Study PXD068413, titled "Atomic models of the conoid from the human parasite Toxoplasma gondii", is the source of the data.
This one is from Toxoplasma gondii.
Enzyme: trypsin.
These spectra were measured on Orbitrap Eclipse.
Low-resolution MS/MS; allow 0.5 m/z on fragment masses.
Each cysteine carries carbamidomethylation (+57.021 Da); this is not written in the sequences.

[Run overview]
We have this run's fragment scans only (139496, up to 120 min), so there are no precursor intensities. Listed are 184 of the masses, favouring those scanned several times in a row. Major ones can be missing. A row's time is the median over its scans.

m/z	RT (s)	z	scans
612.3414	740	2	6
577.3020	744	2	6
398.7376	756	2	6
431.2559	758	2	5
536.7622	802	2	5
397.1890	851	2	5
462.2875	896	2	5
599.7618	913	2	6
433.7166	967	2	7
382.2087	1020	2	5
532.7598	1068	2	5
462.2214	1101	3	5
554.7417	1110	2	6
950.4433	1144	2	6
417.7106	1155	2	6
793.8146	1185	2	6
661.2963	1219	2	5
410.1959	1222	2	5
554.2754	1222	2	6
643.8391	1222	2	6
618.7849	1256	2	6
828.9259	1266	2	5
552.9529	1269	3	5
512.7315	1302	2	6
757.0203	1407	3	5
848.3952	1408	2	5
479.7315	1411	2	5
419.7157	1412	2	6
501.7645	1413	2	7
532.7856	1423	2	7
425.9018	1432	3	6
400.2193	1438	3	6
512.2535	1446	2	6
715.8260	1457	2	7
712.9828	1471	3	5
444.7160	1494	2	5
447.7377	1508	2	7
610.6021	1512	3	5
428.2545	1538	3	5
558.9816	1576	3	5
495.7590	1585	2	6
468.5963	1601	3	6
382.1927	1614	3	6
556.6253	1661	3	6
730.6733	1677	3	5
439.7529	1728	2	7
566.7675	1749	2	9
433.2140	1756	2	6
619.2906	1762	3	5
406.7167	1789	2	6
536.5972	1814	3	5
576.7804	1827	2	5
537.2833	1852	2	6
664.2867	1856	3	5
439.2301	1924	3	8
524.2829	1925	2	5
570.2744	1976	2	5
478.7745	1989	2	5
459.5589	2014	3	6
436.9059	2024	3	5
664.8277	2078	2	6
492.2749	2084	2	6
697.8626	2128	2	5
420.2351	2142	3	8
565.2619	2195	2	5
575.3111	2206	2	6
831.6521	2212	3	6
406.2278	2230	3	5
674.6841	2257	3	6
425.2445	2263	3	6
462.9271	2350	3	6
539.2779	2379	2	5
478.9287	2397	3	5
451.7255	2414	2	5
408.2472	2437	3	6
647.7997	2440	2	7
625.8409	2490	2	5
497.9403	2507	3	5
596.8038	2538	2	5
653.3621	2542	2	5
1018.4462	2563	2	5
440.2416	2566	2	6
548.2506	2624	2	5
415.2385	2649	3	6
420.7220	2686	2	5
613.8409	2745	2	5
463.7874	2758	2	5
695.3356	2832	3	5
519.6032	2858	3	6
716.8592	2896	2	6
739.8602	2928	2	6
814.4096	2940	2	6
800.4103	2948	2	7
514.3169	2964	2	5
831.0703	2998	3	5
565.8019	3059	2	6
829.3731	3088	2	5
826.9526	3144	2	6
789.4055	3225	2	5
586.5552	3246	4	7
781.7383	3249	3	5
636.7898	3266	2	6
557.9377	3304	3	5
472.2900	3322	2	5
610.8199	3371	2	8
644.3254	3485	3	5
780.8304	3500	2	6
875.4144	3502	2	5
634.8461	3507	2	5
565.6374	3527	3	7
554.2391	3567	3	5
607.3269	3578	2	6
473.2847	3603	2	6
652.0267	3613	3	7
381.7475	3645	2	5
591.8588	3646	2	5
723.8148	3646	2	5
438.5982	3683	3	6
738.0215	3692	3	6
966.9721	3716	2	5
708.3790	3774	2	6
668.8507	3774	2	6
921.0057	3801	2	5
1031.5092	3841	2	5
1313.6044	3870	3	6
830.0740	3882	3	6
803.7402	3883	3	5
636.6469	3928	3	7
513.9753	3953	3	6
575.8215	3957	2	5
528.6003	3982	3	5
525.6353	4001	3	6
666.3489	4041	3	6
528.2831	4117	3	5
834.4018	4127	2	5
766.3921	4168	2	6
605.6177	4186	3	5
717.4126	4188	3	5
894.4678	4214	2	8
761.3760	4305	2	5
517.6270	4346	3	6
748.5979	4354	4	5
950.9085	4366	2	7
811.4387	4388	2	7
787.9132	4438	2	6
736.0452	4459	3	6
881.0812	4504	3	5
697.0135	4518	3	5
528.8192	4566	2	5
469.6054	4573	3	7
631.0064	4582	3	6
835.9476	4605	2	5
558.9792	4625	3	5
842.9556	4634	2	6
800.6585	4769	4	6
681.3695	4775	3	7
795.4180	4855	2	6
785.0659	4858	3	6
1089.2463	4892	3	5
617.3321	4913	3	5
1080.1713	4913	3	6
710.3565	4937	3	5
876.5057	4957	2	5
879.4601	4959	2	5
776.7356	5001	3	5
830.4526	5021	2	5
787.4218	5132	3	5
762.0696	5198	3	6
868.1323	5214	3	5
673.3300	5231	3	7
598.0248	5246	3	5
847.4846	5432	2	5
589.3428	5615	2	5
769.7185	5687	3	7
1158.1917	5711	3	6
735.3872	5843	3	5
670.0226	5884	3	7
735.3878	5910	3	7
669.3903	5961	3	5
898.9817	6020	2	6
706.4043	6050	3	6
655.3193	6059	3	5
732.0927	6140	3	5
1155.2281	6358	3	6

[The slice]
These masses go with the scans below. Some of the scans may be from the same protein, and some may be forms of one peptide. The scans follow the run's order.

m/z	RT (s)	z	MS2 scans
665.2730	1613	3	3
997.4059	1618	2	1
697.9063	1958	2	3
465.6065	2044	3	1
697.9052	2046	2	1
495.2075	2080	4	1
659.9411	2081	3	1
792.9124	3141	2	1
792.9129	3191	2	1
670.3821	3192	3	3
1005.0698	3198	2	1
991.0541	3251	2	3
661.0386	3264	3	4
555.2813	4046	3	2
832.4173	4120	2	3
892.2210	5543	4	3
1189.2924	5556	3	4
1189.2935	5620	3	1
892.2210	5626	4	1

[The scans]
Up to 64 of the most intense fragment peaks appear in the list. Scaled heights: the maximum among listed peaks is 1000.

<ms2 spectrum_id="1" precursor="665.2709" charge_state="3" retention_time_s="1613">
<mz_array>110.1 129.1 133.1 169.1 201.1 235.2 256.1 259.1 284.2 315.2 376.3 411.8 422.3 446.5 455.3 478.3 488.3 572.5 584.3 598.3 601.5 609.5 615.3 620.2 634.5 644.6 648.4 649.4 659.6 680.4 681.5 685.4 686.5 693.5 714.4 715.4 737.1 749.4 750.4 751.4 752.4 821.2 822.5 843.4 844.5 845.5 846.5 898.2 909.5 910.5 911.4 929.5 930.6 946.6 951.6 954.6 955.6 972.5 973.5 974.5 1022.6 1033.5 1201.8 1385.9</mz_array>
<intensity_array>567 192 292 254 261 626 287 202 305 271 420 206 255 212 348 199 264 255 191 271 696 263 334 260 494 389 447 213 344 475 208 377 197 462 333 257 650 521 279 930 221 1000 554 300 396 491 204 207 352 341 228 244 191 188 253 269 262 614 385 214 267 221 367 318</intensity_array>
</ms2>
Marked peaks: 110.1 = imm H; 235.2 = b2; 284.2 = y2; 422.3 = b7++; 455.3 = b4; 488.3 = y4; 615.3 = b5; 648.4 = y5; 649.4 = y5 iso1; 659.6 = precursor-H2O+++; 714.4 = b6; 749.4 = y6; 750.4 = y6 iso1; 843.4 = b7; 909.5 = y7; 972.5 = b8; 973.5 = b8 iso1; 1022.6 = y8
Peptide matches:
1. HPGYCVEELCTCGM[+15.9949]HK (0.99)
Protein: Microtubule associated protein SPM1 (TGRH88_067480, A0A7J6K285)

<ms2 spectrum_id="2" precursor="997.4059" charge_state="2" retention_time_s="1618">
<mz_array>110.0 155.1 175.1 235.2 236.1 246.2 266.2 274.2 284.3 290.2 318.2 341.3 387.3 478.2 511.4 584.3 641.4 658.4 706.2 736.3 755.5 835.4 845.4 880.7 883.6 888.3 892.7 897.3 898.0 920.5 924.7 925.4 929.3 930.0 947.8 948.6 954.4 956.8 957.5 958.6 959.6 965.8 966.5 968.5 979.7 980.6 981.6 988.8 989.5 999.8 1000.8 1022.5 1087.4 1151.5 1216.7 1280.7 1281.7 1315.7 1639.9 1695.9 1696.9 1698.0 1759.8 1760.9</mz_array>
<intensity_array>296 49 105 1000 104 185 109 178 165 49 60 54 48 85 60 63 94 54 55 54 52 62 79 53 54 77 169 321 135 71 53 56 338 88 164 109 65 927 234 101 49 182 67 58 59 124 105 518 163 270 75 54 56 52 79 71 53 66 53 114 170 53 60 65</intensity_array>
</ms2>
Same neutral mass as scan 1, at another charge and at about the same time. The peaks in common include that scan's b2, y2 and y8.
Marked peaks: 235.2 = b2; 266.2 = y2-H2O; 274.2 = b3-H2O; 284.3 = y2; 880.7 = y14++; 929.3 = y15++; 954.4 = b8-H2O; 988.8 = precursor-H2O++; 1022.5 = y8; 1151.5 = y9; 1280.7 = y10; 1281.7 = y10 iso1; 1759.8 = y14; 1760.9 = y14 iso1
Peptide matches:
1. HPGYCVEELCTCGM[+15.9949]HK (0.90)
Protein: Microtubule associated protein SPM1 (TGRH88_067480, A0A7J6K285)

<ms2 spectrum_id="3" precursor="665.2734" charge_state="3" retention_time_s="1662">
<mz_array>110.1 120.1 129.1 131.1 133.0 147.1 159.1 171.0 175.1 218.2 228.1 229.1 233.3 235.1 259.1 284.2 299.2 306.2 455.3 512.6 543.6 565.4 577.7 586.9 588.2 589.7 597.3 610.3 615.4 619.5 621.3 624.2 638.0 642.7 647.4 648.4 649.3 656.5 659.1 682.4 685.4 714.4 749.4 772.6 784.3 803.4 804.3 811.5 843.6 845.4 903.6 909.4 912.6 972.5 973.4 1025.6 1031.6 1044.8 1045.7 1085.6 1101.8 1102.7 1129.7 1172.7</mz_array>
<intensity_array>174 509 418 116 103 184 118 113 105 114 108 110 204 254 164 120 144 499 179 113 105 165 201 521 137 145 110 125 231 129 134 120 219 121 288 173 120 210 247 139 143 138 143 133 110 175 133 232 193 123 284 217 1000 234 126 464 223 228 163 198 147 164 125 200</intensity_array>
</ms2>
The same precursor as scan 1. Recurring here: scan 1's b2, b4, b5, b6, b8, y2, y6 and y7.
Marked peaks: 110.1 = imm H; 129.1 = y1-H2O; 147.1 = y1; 228.1 = b4++; 235.1 = b2; 284.2 = y2; 455.3 = b4; 543.6 = b9++; 597.3 = b5-H2O; 615.4 = b5; 714.4 = b6; 749.4 = y6; 909.4 = y7; 972.5 = b8; 973.4 = b8 iso1; 1085.6 = b9
Peptide matches:
1. HPGYCVEELCTCGM[+15.9949]HK (0.99)
Protein: Microtubule associated protein SPM1 (TGRH88_067480, A0A7J6K285)

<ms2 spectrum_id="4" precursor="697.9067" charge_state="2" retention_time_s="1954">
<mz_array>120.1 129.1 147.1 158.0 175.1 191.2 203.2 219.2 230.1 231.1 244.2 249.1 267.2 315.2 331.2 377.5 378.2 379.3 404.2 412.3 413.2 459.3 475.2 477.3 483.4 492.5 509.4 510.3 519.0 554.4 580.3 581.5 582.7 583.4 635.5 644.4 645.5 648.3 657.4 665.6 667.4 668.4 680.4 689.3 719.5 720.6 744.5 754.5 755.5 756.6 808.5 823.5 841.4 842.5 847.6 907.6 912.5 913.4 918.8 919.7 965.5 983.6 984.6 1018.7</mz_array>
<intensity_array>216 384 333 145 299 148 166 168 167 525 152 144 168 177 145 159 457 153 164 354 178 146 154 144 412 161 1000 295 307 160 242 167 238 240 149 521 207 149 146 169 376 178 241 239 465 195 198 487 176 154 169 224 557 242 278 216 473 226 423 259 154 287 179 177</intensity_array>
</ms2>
Marked peaks: 120.1 = imm F; 129.1 = y1-H2O; 147.1 = y1; 203.2 = a2; 231.1 = b2; 315.2 = y3; 378.2 = b3; 379.3 = b3 iso1; 412.3 = y4; 459.3 = b4-H2O; 477.3 = b4; 509.4 = y5; 510.3 = y5 iso1; 719.5 = y7; 720.6 = y7 iso1; 847.6 = y8; 918.8 = y9; 919.7 = y9 iso1; 965.5 = b9-H2O; 983.6 = b9; 984.6 = b9 iso1
Peptide matches:
1. TEFVAKPLPPPAK (0.99)
Protein: Microtubule associated protein SPM1 (TGRH88_067480, A0A7J6K285)

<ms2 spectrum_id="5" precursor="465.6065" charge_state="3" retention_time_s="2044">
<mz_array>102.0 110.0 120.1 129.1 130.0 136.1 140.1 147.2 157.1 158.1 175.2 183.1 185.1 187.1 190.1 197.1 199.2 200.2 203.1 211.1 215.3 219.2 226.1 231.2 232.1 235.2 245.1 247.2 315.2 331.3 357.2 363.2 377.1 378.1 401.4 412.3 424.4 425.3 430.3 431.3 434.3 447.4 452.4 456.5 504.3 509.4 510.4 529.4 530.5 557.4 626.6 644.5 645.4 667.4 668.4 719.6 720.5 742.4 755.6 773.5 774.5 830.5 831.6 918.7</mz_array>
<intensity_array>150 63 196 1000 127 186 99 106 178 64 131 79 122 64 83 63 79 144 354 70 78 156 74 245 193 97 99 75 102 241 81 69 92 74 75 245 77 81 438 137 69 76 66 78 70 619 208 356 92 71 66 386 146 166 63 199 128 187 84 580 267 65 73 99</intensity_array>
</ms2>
The same neutral mass as scan 4, at another charge. Shared peaks include that scan's b2, y1, y3, y4, y5, y7 and y9.
Marked peaks: 120.1 = imm F; 129.1 = y1-H2O; 147.2 = y1; 200.2 = y2-H2O; 203.1 = a2; 231.2 = b2; 315.2 = y3; 412.3 = y4; 424.4 = y8++; 509.4 = y5; 510.4 = y5 iso1; 719.6 = y7; 773.5 = b7; 774.5 = b7 iso1; 918.7 = y9
Peptide matches:
1. TEFVAKPLPPPAK (0.99)
Protein: Microtubule associated protein SPM1 (TGRH88_067480, A0A7J6K285)

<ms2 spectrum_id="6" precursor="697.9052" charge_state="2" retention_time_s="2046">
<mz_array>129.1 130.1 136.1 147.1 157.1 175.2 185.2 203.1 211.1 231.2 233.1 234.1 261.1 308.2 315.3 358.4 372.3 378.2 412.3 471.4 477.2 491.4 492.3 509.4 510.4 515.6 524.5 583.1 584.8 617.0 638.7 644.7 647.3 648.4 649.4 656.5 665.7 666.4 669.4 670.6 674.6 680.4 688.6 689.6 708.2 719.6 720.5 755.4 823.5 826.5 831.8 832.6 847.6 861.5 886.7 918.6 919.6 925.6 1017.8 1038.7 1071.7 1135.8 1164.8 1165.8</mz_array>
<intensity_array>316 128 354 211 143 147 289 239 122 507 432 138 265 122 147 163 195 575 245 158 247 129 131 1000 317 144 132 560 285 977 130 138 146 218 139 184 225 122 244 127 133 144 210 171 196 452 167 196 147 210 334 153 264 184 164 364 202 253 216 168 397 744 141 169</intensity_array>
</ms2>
The same neutral mass as scan 5, at another charge and at about the same time. Recurring here: that scan's b2, y1, y3, y4, y5, y7 and y9.
Marked peaks: 129.1 = y1-H2O; 147.1 = y1; 203.1 = a2; 231.2 = b2; 315.3 = y3; 378.2 = b3; 412.3 = y4; 477.2 = b4; 491.4 = y5-H2O; 492.3 = y5-NH3 or b9++; 509.4 = y5; 510.4 = y5 iso1; 583.1 = y11++; 719.6 = y7; 720.5 = y7 iso1; 847.6 = y8; 886.7 = b8; 918.6 = y9; 919.6 = y9 iso1; 1017.8 = y10; 1164.8 = y11
Peptide matches:
1. TEFVAKPLPPPAK (0.99)
Protein: Microtubule associated protein SPM1 (TGRH88_067480, A0A7J6K285)

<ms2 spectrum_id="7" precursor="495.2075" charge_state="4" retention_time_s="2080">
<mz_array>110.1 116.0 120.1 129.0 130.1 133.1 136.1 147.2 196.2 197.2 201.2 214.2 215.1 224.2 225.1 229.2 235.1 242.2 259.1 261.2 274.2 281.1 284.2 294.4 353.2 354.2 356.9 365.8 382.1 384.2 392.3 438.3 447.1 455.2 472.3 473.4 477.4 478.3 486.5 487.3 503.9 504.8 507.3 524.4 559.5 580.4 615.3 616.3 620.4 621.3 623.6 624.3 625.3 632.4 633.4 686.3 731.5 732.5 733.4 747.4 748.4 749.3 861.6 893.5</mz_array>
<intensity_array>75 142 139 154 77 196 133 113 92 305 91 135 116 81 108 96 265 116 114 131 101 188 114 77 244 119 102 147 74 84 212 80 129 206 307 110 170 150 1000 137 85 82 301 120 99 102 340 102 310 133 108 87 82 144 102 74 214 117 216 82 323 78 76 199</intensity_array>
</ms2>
Relative to scan 1, this peptide measures about 15.99 Da lighter. The peaks in common include scan 1's b5 and y2. Moved by the same mass: scan 1's y4 to 472.3, y5 to 632.4, y6 to 733.4, y7 to 893.5.
Marked peaks: 136.1 = imm Y; 147.2 = y1; 274.2 = b3-H2O; 284.2 = y2; 472.3 = y4; 473.4 = y4 iso1; 486.5 = b8++; 503.9 = y8++; 615.3 = b5; 616.3 = b5 iso1; 623.6 = b10++; 632.4 = y5; 733.4 = y6; 893.5 = y7
Peptide matches:
1. HPGYCVEELCTCGMHK (0.99)
Protein: Microtubule associated protein SPM1 (TGRH88_067480, A0A7J6K285)

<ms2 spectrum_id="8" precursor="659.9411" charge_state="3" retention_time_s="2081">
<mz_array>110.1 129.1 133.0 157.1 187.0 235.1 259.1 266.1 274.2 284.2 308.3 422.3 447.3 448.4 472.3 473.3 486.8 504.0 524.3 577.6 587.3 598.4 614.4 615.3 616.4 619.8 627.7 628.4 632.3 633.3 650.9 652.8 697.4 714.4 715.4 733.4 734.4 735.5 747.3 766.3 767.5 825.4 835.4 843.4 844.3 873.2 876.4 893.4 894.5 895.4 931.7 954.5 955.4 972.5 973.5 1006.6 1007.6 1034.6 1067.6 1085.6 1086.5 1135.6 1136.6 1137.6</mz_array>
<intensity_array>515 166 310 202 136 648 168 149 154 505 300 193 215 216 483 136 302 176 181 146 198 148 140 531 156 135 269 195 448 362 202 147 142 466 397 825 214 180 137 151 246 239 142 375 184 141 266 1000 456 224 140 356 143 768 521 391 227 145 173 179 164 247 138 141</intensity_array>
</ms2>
Same neutral mass as scan 7, in a different charge state and at about the same time. Shared peaks include scan 7's b5, b8++, y2, y4, y5, y6, y7 and y8++.
Marked peaks: 110.1 = imm H; 235.1 = b2; 274.2 = b3-H2O; 284.2 = y2; 308.3 = b5++; 422.3 = b7++ or y10+++; 447.3 = y7++; 472.3 = y4; 473.3 = y4 iso1; 486.8 = b8++; 504.0 = y8++; 587.3 = a5; 615.3 = b5; 616.4 = b5 iso1; 632.3 = y5; 714.4 = b6; 733.4 = y6; 734.4 = y6 iso1; 825.4 = b7-H2O; 843.4 = b7; 844.3 = b7 iso1; 876.4 = y7-NH3; 893.4 = y7; 894.5 = y7 iso1; 954.5 = b8-H2O; 955.4 = b8-H2O iso1; 972.5 = b8; 973.5 = b8 iso1; 1006.6 = y8; 1007.6 = y8 iso1; 1085.6 = b9; 1135.6 = y9; 1136.6 = y9 iso1
Peptide matches:
1. HPGYCVEELCTCGMHK (0.99)
Protein: Microtubule associated protein SPM1 (TGRH88_067480, A0A7J6K285)

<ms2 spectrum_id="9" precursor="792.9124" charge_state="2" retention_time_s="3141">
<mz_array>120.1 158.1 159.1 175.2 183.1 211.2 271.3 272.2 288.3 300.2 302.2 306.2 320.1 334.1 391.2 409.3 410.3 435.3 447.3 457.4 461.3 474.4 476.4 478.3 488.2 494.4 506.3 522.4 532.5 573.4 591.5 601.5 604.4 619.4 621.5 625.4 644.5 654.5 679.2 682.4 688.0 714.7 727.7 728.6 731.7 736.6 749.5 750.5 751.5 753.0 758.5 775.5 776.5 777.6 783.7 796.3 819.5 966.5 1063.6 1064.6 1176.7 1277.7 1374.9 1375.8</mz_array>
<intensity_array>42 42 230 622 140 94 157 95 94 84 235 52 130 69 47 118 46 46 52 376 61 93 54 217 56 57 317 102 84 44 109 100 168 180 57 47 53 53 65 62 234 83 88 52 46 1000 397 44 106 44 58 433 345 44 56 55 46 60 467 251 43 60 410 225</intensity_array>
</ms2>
Marked peaks: 120.1 = imm F; 158.1 = y1-NH3; 175.2 = y1; 183.1 = a2; 211.2 = b2; 320.1 = y2-H2O; 409.3 = y3 or b4; 478.3 = y4-H2O; 494.4 = a5; 522.4 = b5; 532.5 = y9++; 591.5 = a6; 601.5 = b6-H2O; 619.4 = b6; 625.4 = y5; 682.4 = y6; 688.0 = y12++; 736.6 = y13++; 819.5 = y7; 966.5 = y8; 1063.6 = y9; 1064.6 = y9 iso1; 1277.7 = y11; 1374.9 = y12; 1375.8 = y12 iso1
Peptide matches:
1. LPPTLPFHGESAYR (0.99)
Protein: Microtubule associated protein SPM1 (TGRH88_067480, A0A7J6K285)

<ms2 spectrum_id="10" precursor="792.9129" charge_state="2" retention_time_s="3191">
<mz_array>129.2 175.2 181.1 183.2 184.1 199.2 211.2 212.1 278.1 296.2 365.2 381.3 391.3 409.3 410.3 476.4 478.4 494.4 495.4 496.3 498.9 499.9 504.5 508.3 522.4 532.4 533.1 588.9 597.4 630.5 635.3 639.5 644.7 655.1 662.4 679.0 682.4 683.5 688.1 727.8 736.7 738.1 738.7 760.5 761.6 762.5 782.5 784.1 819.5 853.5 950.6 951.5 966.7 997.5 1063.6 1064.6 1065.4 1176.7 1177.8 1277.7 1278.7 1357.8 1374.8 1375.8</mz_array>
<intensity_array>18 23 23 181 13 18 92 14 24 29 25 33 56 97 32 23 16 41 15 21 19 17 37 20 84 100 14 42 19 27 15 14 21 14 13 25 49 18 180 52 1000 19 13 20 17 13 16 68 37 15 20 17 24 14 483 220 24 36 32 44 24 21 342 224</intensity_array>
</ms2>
The same precursor as scan 9. Shared peaks include that scan's y7, y8, y9, y9++, y11, y12, y12++ and y13++.
Marked peaks: 175.2 = y1; 183.2 = a2; 211.2 = b2; 381.3 = a4; 409.3 = y3 or b4; 494.4 = a5; 496.3 = y4; 504.5 = b5-H2O; 522.4 = b5; 532.4 = y9++; 630.5 = y11-H2O++; 679.0 = y12-H2O++; 682.4 = y6; 683.5 = y6 iso1; 688.1 = y12++; 736.7 = y13++; 784.1 = precursor-H2O++; 819.5 = y7; 966.7 = y8; 1063.6 = y9; 1064.6 = y9 iso1; 1277.7 = y11; 1278.7 = y11 iso1; 1357.8 = y12-NH3; 1374.8 = y12; 1375.8 = y12 iso1
Peptide matches:
1. LPPTLPFHGESAYR (0.99)
Protein: Microtubule associated protein SPM1 (TGRH88_067480, A0A7J6K285)

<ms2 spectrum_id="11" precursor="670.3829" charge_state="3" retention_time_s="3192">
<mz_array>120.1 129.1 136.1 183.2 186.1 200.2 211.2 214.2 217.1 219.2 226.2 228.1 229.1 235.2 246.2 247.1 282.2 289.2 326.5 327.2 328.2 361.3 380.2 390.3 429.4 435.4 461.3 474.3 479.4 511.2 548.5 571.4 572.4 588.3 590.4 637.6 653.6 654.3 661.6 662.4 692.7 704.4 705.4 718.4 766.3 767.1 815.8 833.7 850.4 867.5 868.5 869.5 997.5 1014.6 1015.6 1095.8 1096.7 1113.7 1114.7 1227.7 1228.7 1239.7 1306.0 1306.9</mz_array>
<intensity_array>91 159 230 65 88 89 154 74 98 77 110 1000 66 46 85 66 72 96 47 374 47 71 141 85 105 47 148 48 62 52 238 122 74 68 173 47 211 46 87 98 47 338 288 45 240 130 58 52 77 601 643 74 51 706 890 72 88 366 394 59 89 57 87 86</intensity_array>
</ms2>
Marked peaks: 129.1 = y1-H2O; 136.1 = imm Y; 217.1 = b2; 228.1 = y2-H2O; 246.2 = y2; 380.2 = b3; 435.4 = y8++; 461.3 = b4-H2O; 474.3 = y4; 479.4 = b4; 511.2 = y14+++; 548.5 = y10++; 571.4 = y5; 653.6 = y12++; 704.4 = b6; 766.3 = y14++; 815.8 = y15++; 1095.8 = y10; 1239.7 = b11; 1306.0 = y12; 1306.9 = y12 iso1
Peptide matches:
1. TDYVPKPLPEVAKPVEVK (0.99)
Protein: Microtubule associated protein SPM1 (TGRH88_067480, A0A7J6K285)

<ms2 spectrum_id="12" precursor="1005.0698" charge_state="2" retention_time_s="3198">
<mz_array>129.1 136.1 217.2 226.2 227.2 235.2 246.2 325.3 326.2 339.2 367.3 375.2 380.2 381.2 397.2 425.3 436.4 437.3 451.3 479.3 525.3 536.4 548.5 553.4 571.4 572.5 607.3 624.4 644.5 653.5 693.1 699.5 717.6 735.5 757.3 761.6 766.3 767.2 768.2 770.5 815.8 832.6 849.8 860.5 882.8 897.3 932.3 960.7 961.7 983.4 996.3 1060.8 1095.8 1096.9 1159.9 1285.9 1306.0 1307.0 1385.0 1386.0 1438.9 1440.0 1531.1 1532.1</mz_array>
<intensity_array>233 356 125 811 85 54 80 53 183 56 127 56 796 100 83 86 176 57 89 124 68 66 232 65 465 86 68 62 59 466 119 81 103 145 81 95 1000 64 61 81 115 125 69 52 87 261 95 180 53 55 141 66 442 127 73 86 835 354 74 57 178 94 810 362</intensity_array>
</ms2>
Same neutral mass as scan 11, in a different charge state and at about the same time. Recurring here: scan 11's y2, y5, y10, y10++, y12, y12++, y14++ and y15++.
Marked peaks: 136.1 = imm Y; 217.2 = b2; 246.2 = y2; 375.2 = y3; 380.2 = b3; 381.2 = b3 iso1; 451.3 = a4; 479.3 = b4; 548.5 = y10++; 553.4 = y5-H2O; 571.4 = y5; 572.5 = y5 iso1; 644.5 = y12-H2O++; 653.5 = y12++; 699.5 = y6; 717.6 = y13++; 766.3 = y14++; 770.5 = y7; 815.8 = y15++; 882.8 = b16++; 897.3 = y16++; 932.3 = b17++; 996.3 = precursor-H2O++; 1095.8 = y10; 1096.9 = y10 iso1; 1306.0 = y12; 1307.0 = y12 iso1; 1438.9 = b13; 1440.0 = b13 iso1; 1531.1 = y14; 1532.1 = y14 iso1
Peptide matches:
1. TDYVPKPLPEVAKPVEVK (0.99)
Protein: Microtubule associated protein SPM1 (TGRH88_067480, A0A7J6K285)

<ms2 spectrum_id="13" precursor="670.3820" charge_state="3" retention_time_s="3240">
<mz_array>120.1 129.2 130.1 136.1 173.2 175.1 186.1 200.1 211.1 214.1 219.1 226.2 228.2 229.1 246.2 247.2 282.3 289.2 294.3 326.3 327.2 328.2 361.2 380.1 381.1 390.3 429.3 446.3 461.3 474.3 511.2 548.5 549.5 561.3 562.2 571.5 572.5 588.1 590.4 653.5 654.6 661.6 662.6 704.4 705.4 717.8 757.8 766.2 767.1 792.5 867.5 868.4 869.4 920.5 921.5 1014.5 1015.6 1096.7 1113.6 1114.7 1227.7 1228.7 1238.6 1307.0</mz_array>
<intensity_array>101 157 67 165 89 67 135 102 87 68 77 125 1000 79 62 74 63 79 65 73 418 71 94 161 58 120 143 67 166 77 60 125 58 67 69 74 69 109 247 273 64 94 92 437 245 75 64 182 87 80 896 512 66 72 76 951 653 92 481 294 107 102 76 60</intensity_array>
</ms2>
Same neutral mass as scan 12, at another charge. Recurring here: that scan's b3, y2, y5, y10++, y12++, y13++ and y14++.
Marked peaks: 129.2 = y1-H2O; 136.1 = imm Y; 228.2 = y2-H2O; 246.2 = y2; 380.1 = b3; 381.1 = b3 iso1; 461.3 = b4-H2O; 474.3 = y4; 511.2 = y14+++; 548.5 = y10++; 571.5 = y5; 653.5 = y12++; 704.4 = b6; 705.4 = b6 iso1; 717.8 = y13++; 766.2 = y14++
Peptide matches:
1. TDYVPKPLPEVAKPVEVK (0.99)
Protein: Microtubule associated protein SPM1 (TGRH88_067480, A0A7J6K285)

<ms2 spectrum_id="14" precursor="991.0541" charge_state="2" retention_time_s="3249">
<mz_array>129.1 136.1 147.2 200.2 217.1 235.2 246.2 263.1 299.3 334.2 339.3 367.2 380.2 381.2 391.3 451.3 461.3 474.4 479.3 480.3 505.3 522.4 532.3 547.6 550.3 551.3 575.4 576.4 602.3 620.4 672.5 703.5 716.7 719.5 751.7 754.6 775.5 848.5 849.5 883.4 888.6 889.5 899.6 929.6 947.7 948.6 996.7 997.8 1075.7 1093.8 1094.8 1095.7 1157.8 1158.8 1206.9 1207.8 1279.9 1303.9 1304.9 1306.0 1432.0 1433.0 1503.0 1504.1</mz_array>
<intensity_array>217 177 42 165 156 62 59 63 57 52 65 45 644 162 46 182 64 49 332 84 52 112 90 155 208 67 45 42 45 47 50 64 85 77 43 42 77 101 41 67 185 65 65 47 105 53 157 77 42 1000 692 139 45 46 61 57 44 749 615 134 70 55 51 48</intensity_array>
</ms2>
Marked peaks: 129.1 = y1-H2O; 136.1 = imm Y; 147.2 = y1; 217.1 = b2; 246.2 = y2; 380.2 = b3; 381.2 = b3 iso1; 451.3 = a4; 461.3 = b4-H2O; 474.4 = y4; 479.3 = b4; 480.3 = b4 iso1; 522.4 = a5; 532.3 = b5-H2O; 547.6 = y10++; 550.3 = b5; 551.3 = b5 iso1; 575.4 = y5; 703.5 = y6; 716.7 = y13++; 775.5 = b7; 888.6 = b8; 889.5 = b8 iso1; 899.6 = y8; 947.7 = y17++; 996.7 = y9; 997.8 = y9 iso1; 1075.7 = y10-H2O; 1093.8 = y10; 1094.8 = y10 iso1; 1206.9 = y11; 1207.8 = y11 iso1; 1303.9 = y12; 1304.9 = y12 iso1; 1432.0 = y13; 1433.0 = y13 iso1; 1503.0 = y14; 1504.1 = y14 iso1
Peptide matches:
1. SEYVAKPLPPPVQTVEVK (0.99)
Protein: Microtubule associated protein SPM1 (TGRH88_067480, A0A7J6K285)

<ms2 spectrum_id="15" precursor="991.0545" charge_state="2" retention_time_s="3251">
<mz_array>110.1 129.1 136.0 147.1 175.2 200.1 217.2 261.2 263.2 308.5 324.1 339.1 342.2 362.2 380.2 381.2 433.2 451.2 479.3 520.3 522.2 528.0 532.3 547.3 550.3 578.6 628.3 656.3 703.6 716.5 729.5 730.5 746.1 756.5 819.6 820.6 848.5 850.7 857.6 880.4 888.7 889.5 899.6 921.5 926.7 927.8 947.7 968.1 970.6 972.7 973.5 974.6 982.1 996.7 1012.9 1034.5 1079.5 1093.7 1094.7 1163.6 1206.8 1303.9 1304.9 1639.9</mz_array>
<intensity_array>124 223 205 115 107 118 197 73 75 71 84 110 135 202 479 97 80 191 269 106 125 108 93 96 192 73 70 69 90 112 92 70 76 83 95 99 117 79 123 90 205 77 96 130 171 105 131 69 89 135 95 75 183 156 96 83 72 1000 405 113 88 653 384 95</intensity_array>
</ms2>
The same precursor as scan 14 and at about the same time. Shared peaks include that scan's y8, y9, y10, y10++, y11, y12, y13++ and y17++.
Marked peaks: 136.0 = imm Y; 147.1 = y1; 200.1 = b2-NH3; 217.2 = b2; 362.2 = b3-H2O; 380.2 = b3; 381.2 = b3 iso1; 451.2 = a4; 479.3 = b4; 522.2 = a5; 532.3 = b5-H2O; 547.3 = y10++; 550.3 = b5; 703.6 = y6; 716.5 = y13++; 888.7 = b8; 889.5 = b8 iso1; 899.6 = y8; 947.7 = y17++; 982.1 = precursor-H2O++; 996.7 = y9; 1093.7 = y10; 1094.7 = y10 iso1; 1206.8 = y11; 1303.9 = y12; 1304.9 = y12 iso1
Peptide matches:
1. SEYVAKPLPPPVQTVEVK (0.99)
Protein: Microtubule associated protein SPM1 (TGRH88_067480, A0A7J6K285)

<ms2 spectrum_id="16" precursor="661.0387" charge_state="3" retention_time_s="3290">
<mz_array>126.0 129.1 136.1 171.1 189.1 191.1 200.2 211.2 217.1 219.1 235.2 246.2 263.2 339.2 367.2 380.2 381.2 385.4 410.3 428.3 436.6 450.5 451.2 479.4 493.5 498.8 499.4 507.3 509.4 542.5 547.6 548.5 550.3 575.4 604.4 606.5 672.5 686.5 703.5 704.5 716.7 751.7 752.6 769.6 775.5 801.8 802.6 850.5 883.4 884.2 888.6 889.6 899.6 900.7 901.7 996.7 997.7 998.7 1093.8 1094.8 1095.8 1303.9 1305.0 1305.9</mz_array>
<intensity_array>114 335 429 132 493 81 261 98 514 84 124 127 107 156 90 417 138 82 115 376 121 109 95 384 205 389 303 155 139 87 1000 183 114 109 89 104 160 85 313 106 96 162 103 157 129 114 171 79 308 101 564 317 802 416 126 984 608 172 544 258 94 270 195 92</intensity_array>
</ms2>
Same neutral mass as scan 15, at another charge. Shared peaks include that scan's b8, y6, y8, y9, y10, y10++, y12 and y13++.
Marked peaks: 129.1 = y1-H2O; 136.1 = imm Y; 189.1 = a2; 217.1 = b2; 246.2 = y2; 380.2 = b3; 381.2 = b3 iso1; 450.5 = y8++; 479.4 = b4; 493.5 = b9++; 498.8 = y9++; 547.6 = y10++; 550.3 = b5; 575.4 = y5; 686.5 = y6-NH3; 703.5 = y6; 704.5 = y6 iso1; 716.7 = y13++; 775.5 = b7; 801.8 = y15++; 802.6 = y7; 883.4 = y16++; 888.6 = b8; 889.6 = b8 iso1; 899.6 = y8; 900.7 = y8 iso1; 996.7 = y9; 997.7 = y9 iso1; 1093.8 = y10; 1094.8 = y10 iso1; 1303.9 = y12; 1305.0 = y12 iso1
Peptide matches:
1. SEYVAKPLPPPVQTVEVK (0.99)
Protein: Microtubule associated protein SPM1 (TGRH88_067480, A0A7J6K285)

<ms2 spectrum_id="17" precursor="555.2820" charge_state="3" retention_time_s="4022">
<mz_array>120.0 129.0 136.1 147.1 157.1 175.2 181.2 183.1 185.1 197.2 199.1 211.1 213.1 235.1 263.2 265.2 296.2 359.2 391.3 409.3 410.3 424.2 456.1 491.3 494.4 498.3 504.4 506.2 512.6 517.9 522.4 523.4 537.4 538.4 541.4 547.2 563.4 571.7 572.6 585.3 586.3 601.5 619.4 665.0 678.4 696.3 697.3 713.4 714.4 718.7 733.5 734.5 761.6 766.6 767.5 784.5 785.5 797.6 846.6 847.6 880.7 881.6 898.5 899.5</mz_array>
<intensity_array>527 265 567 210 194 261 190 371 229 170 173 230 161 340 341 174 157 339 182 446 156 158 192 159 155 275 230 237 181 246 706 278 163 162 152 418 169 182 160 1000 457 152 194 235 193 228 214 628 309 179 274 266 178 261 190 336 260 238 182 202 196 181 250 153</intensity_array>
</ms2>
Marked peaks: 120.0 = imm F; 136.1 = imm Y; 175.2 = y1; 183.1 = a2; 391.3 = b4-H2O; 409.3 = b4; 410.3 = b4 iso1; 494.4 = a5; 498.3 = y3; 504.4 = b5-H2O; 522.4 = b5; 585.3 = y4; 586.3 = y4 iso1; 601.5 = b6-H2O; 619.4 = b6 or y10-H2O++; 696.3 = y5-NH3; 713.4 = y5; 714.4 = y5 iso1; 766.6 = b7; 784.5 = y6; 880.7 = b8; 898.5 = y7; 899.5 = y7 iso1
Peptide matches:
1. LPPTLPFNAQSCYR (0.99)
Protein: Microtubule associated protein SPM1 (TGRH88_067480, A0A7J6K285)

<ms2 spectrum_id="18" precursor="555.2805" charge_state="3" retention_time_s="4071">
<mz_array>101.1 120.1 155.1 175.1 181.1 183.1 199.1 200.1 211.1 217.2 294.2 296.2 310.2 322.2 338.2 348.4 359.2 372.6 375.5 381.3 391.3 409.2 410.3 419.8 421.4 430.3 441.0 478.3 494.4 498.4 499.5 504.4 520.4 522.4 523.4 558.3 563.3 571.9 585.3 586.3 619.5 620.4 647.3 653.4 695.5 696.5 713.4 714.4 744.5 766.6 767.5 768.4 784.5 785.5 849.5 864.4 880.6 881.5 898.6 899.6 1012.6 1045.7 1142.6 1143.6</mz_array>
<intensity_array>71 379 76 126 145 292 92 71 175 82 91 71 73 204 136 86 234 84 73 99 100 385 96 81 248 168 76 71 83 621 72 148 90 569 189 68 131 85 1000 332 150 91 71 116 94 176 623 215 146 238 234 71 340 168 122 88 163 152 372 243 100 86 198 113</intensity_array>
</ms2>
The same precursor as scan 17. The peaks in common include scan 17's b7, b8, y1, y3, y4, y5, y6 and y7.
Marked peaks: 120.1 = imm F; 175.1 = y1; 211.1 = b2; 338.2 = y2; 381.3 = a4; 391.3 = b4-H2O; 409.2 = b4; 410.3 = b4 iso1; 494.4 = a5; 498.4 = y3; 499.5 = y3 iso1; 504.4 = b5-H2O; 522.4 = b5; 571.9 = y9++; 585.3 = y4; 586.3 = y4 iso1; 619.5 = b6; 695.5 = y5-H2O; 713.4 = y5; 714.4 = y5 iso1; 766.6 = b7; 784.5 = y6; 785.5 = y6 iso1; 880.6 = b8; 898.6 = y7; 899.6 = y7 iso1; 1045.7 = y8; 1142.6 = y9; 1143.6 = y9 iso1
Peptide matches:
1. LPPTLPFNAQSCYR (0.99)
Protein: Microtubule associated protein SPM1 (TGRH88_067480, A0A7J6K285)

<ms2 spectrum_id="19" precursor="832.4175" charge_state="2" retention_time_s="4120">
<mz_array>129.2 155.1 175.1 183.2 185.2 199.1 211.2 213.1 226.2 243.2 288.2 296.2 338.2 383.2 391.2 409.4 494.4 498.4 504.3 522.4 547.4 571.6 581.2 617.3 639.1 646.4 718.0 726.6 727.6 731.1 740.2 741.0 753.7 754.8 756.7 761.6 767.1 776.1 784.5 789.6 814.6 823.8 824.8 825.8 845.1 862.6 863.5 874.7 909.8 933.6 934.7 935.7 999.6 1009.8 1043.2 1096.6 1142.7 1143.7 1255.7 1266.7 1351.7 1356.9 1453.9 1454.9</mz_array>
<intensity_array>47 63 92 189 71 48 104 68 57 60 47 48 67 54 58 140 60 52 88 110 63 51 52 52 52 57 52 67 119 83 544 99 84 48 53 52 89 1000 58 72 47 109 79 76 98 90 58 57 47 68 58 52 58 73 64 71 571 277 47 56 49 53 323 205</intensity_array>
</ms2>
Same neutral mass as scan 18, in a different charge state. The peaks in common include that scan's b2, b4, b5, y1, y2, y3, y6 and y9.
Marked peaks: 175.1 = y1; 183.2 = a2; 211.2 = b2; 338.2 = y2; 391.2 = b4-H2O; 409.4 = b4; 494.4 = a5; 498.4 = y3; 504.3 = b5-H2O; 522.4 = b5; 727.6 = y12++; 767.1 = y13-H2O++; 776.1 = y13++; 784.5 = y6; 823.8 = precursor-H2O++; 862.6 = b8-H2O; 933.6 = b9-H2O; 1142.7 = y9; 1143.7 = y9 iso1; 1255.7 = y10; 1356.9 = y11; 1453.9 = y12; 1454.9 = y12 iso1
Peptide matches:
1. LPPTLPFNAQSCYR (0.99)
Protein: Microtubule associated protein SPM1 (TGRH88_067480, A0A7J6K285)

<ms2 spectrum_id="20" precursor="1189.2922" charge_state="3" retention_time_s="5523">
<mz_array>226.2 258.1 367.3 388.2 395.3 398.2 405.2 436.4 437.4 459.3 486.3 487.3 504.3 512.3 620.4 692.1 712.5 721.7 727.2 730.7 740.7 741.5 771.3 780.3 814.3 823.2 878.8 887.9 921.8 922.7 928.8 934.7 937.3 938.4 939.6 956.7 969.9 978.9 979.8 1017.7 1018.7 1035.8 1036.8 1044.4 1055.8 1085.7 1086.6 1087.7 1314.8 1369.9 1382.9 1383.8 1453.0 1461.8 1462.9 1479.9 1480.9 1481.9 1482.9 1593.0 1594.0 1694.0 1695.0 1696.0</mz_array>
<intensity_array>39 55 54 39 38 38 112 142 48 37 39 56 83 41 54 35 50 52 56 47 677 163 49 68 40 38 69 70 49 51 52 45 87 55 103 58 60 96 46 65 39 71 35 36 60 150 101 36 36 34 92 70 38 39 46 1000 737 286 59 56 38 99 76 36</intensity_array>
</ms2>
Marked peaks: 258.1 = b2; 388.2 = b3-NH3; 405.2 = b3; 487.3 = b4-NH3; 504.3 = b4; 512.3 = y4; 692.1 = y12++; 730.7 = b13++; 740.7 = y13++; 780.3 = b14++; 922.7 = b8-NH3; 937.3 = b17++; 939.6 = b8; 978.9 = b18-H2O++; 1044.4 = b19++; 1085.7 = y9; 1086.6 = y9 iso1; 1382.9 = y12; 1383.8 = y12 iso1; 1461.8 = y13-H2O; 1479.9 = y13; 1480.9 = y13 iso1; 1593.0 = y14; 1594.0 = y14 iso1; 1694.0 = y15; 1695.0 = y15 iso1
Peptide matches:
1. QEFVPKPLPPPTQVSQVTLPPSLPFEAESSYR (0.99)
Protein: Microtubule associated protein SPM1 (TGRH88_067480, A0A7J6K285)

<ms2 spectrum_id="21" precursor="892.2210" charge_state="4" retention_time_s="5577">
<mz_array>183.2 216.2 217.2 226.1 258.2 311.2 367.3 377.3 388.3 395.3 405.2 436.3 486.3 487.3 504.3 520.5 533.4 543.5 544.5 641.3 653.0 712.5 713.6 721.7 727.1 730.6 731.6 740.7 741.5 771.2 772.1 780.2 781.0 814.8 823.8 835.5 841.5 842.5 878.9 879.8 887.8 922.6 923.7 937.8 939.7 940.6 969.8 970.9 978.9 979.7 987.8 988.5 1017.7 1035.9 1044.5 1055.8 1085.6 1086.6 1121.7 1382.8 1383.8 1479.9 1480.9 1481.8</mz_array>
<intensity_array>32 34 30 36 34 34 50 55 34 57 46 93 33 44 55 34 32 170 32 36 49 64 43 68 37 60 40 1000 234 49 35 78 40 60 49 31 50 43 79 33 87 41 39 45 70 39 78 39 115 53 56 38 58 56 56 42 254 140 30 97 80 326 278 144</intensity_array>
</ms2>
The same neutral mass as scan 20, in a different charge state. The peaks in common include that scan's b4, b8, b13++, b14++, y9, y12, y13 and y13++.
Marked peaks: 258.2 = b2; 377.3 = a3; 388.3 = b3-NH3; 487.3 = b4-NH3; 504.3 = b4; 543.5 = y9++; 730.6 = b13++; 740.7 = y13++; 780.2 = b14++; 823.8 = b15++; 841.5 = y7; 887.8 = b16++; 922.6 = b8-NH3; 939.7 = b8; 940.6 = b8 iso1; 978.9 = b18-H2O++; 987.8 = b18++; 988.5 = y8; 1085.6 = y9; 1086.6 = y9 iso1; 1382.8 = y12; 1383.8 = y12 iso1; 1479.9 = y13; 1480.9 = y13 iso1
Peptide matches:
1. QEFVPKPLPPPTQVSQVTLPPSLPFEAESSYR (0.99)
Protein: Microtubule associated protein SPM1 (TGRH88_067480, A0A7J6K285)

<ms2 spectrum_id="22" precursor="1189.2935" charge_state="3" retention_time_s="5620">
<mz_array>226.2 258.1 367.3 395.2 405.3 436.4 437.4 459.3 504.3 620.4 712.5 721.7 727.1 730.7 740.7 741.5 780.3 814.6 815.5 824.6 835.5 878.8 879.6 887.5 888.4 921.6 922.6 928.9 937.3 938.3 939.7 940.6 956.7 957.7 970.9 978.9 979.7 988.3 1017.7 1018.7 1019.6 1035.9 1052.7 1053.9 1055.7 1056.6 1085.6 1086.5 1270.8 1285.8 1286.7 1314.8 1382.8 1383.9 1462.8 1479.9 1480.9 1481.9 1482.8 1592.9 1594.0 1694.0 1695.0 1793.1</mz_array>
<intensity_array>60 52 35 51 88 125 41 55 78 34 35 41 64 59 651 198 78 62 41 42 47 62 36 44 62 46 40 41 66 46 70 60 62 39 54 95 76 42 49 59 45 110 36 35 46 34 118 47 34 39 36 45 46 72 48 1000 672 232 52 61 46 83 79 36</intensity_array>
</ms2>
Same neutral mass as scan 21, at another charge. Shared peaks include that scan's b2, b4, b8, y9, y12, y13 and y13++.
Marked peaks: 258.1 = b2; 405.3 = b3; 504.3 = b4; 740.7 = y13++; 921.6 = b8-H2O; 937.3 = b17++; 939.7 = b8; 978.9 = b18-H2O++; 1018.7 = b9-H2O; 1035.9 = b19-NH3++; 1085.6 = y9; 1086.5 = y9 iso1; 1285.8 = y11; 1286.7 = y11 iso1; 1382.8 = y12; 1462.8 = y13-NH3; 1479.9 = y13; 1480.9 = y13 iso1; 1592.9 = y14; 1594.0 = y14 iso1; 1694.0 = y15; 1695.0 = y15 iso1; 1793.1 = y16
Peptide matches:
1. QEFVPKPLPPPTQVSQVTLPPSLPFEAESSYR (0.99)
Protein: Microtubule associated protein SPM1 (TGRH88_067480, A0A7J6K285)

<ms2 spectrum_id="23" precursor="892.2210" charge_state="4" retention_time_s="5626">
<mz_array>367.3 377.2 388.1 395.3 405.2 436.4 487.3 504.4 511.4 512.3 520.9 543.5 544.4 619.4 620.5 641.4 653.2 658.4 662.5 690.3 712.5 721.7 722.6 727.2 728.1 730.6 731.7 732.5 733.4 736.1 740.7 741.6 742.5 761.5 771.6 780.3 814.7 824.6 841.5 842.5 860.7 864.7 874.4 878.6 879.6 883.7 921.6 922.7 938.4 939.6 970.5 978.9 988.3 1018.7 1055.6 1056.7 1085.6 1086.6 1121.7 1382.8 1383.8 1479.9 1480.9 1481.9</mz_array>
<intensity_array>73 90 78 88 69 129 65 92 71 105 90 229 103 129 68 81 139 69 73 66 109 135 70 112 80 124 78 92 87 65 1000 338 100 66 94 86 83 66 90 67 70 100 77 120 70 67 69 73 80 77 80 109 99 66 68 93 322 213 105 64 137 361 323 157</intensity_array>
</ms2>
Same precursor as scan 21. Recurring here: scan 21's b13++, b14++, y7, y9, y9++, y12, y13 and y13++.
Marked peaks: 377.2 = a3; 405.2 = b3; 487.3 = b4-NH3; 504.4 = b4; 512.3 = y4; 543.5 = y9++; 641.4 = y5; 712.5 = y6; 730.6 = b13++; 740.7 = y13++; 780.3 = b14++; 841.5 = y7; 878.6 = b16-H2O++; 921.6 = b8-H2O; 922.7 = b8-NH3; 939.6 = b8; 970.5 = y8-H2O; 1018.7 = b9-H2O; 1085.6 = y9; 1086.6 = y9 iso1; 1382.8 = y12; 1479.9 = y13; 1480.9 = y13 iso1
Peptide matches:
1. QEFVPKPLPPPTQVSQVTLPPSLPFEAESSYR (0.90)
Protein: Microtubule associated protein SPM1 (TGRH88_067480, A0A7J6K285)

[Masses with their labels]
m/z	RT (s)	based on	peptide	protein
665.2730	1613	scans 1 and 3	HPGYCVEELCTCGM[+15.9949]HK	Microtubule associated protein SPM1 (A0A7J6K285)
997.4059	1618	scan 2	HPGYCVEELCTCGM[+15.9949]HK	Microtubule associated protein SPM1 (A0A7J6K285)
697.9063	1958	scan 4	TEFVAKPLPPPAK	Microtubule associated protein SPM1 (A0A7J6K285)
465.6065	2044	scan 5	TEFVAKPLPPPAK	Microtubule associated protein SPM1 (A0A7J6K285)
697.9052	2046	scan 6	TEFVAKPLPPPAK	Microtubule associated protein SPM1 (A0A7J6K285)
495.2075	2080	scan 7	HPGYCVEELCTCGMHK	Microtubule associated protein SPM1 (A0A7J6K285)
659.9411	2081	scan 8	HPGYCVEELCTCGMHK	Microtubule associated protein SPM1 (A0A7J6K285)
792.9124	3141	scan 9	LPPTLPFHGESAYR	Microtubule associated protein SPM1 (A0A7J6K285)
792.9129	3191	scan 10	LPPTLPFHGESAYR	Microtubule associated protein SPM1 (A0A7J6K285)
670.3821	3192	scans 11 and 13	TDYVPKPLPEVAKPVEVK	Microtubule associated protein SPM1 (A0A7J6K285)
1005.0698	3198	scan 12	TDYVPKPLPEVAKPVEVK	Microtubule associated protein SPM1 (A0A7J6K285)
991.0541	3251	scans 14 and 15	SEYVAKPLPPPVQTVEVK	Microtubule associated protein SPM1 (A0A7J6K285)
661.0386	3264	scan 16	SEYVAKPLPPPVQTVEVK	Microtubule associated protein SPM1 (A0A7J6K285)
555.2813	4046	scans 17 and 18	LPPTLPFNAQSCYR	Microtubule associated protein SPM1 (A0A7J6K285)
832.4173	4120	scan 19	LPPTLPFNAQSCYR	Microtubule associated protein SPM1 (A0A7J6K285)
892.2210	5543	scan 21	QEFVPKPLPPPTQVSQVTLPPSLPFEAESSYR	Microtubule associated protein SPM1 (A0A7J6K285)
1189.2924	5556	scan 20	QEFVPKPLPPPTQVSQVTLPPSLPFEAESSYR	Microtubule associated protein SPM1 (A0A7J6K285)
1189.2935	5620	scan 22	QEFVPKPLPPPTQVSQVTLPPSLPFEAESSYR	Microtubule associated protein SPM1 (A0A7J6K285)
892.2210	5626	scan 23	QEFVPKPLPPPTQVSQVTLPPSLPFEAESSYR	Microtubule associated protein SPM1 (A0A7J6K285)

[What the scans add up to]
- Scans 1, 2, 3, 4, 5, 6, 7, 8, 9, 10, 11, 12, 13, 14, 15, 16, 17, 18, 19, 20, 21, 22 and 23: 7 peptides of Microtubule associated protein SPM1 (TGRH88_067480, A0A7J6K285). These scans cover residues 120-135, 153-197 and 203-266 of its 351 residues.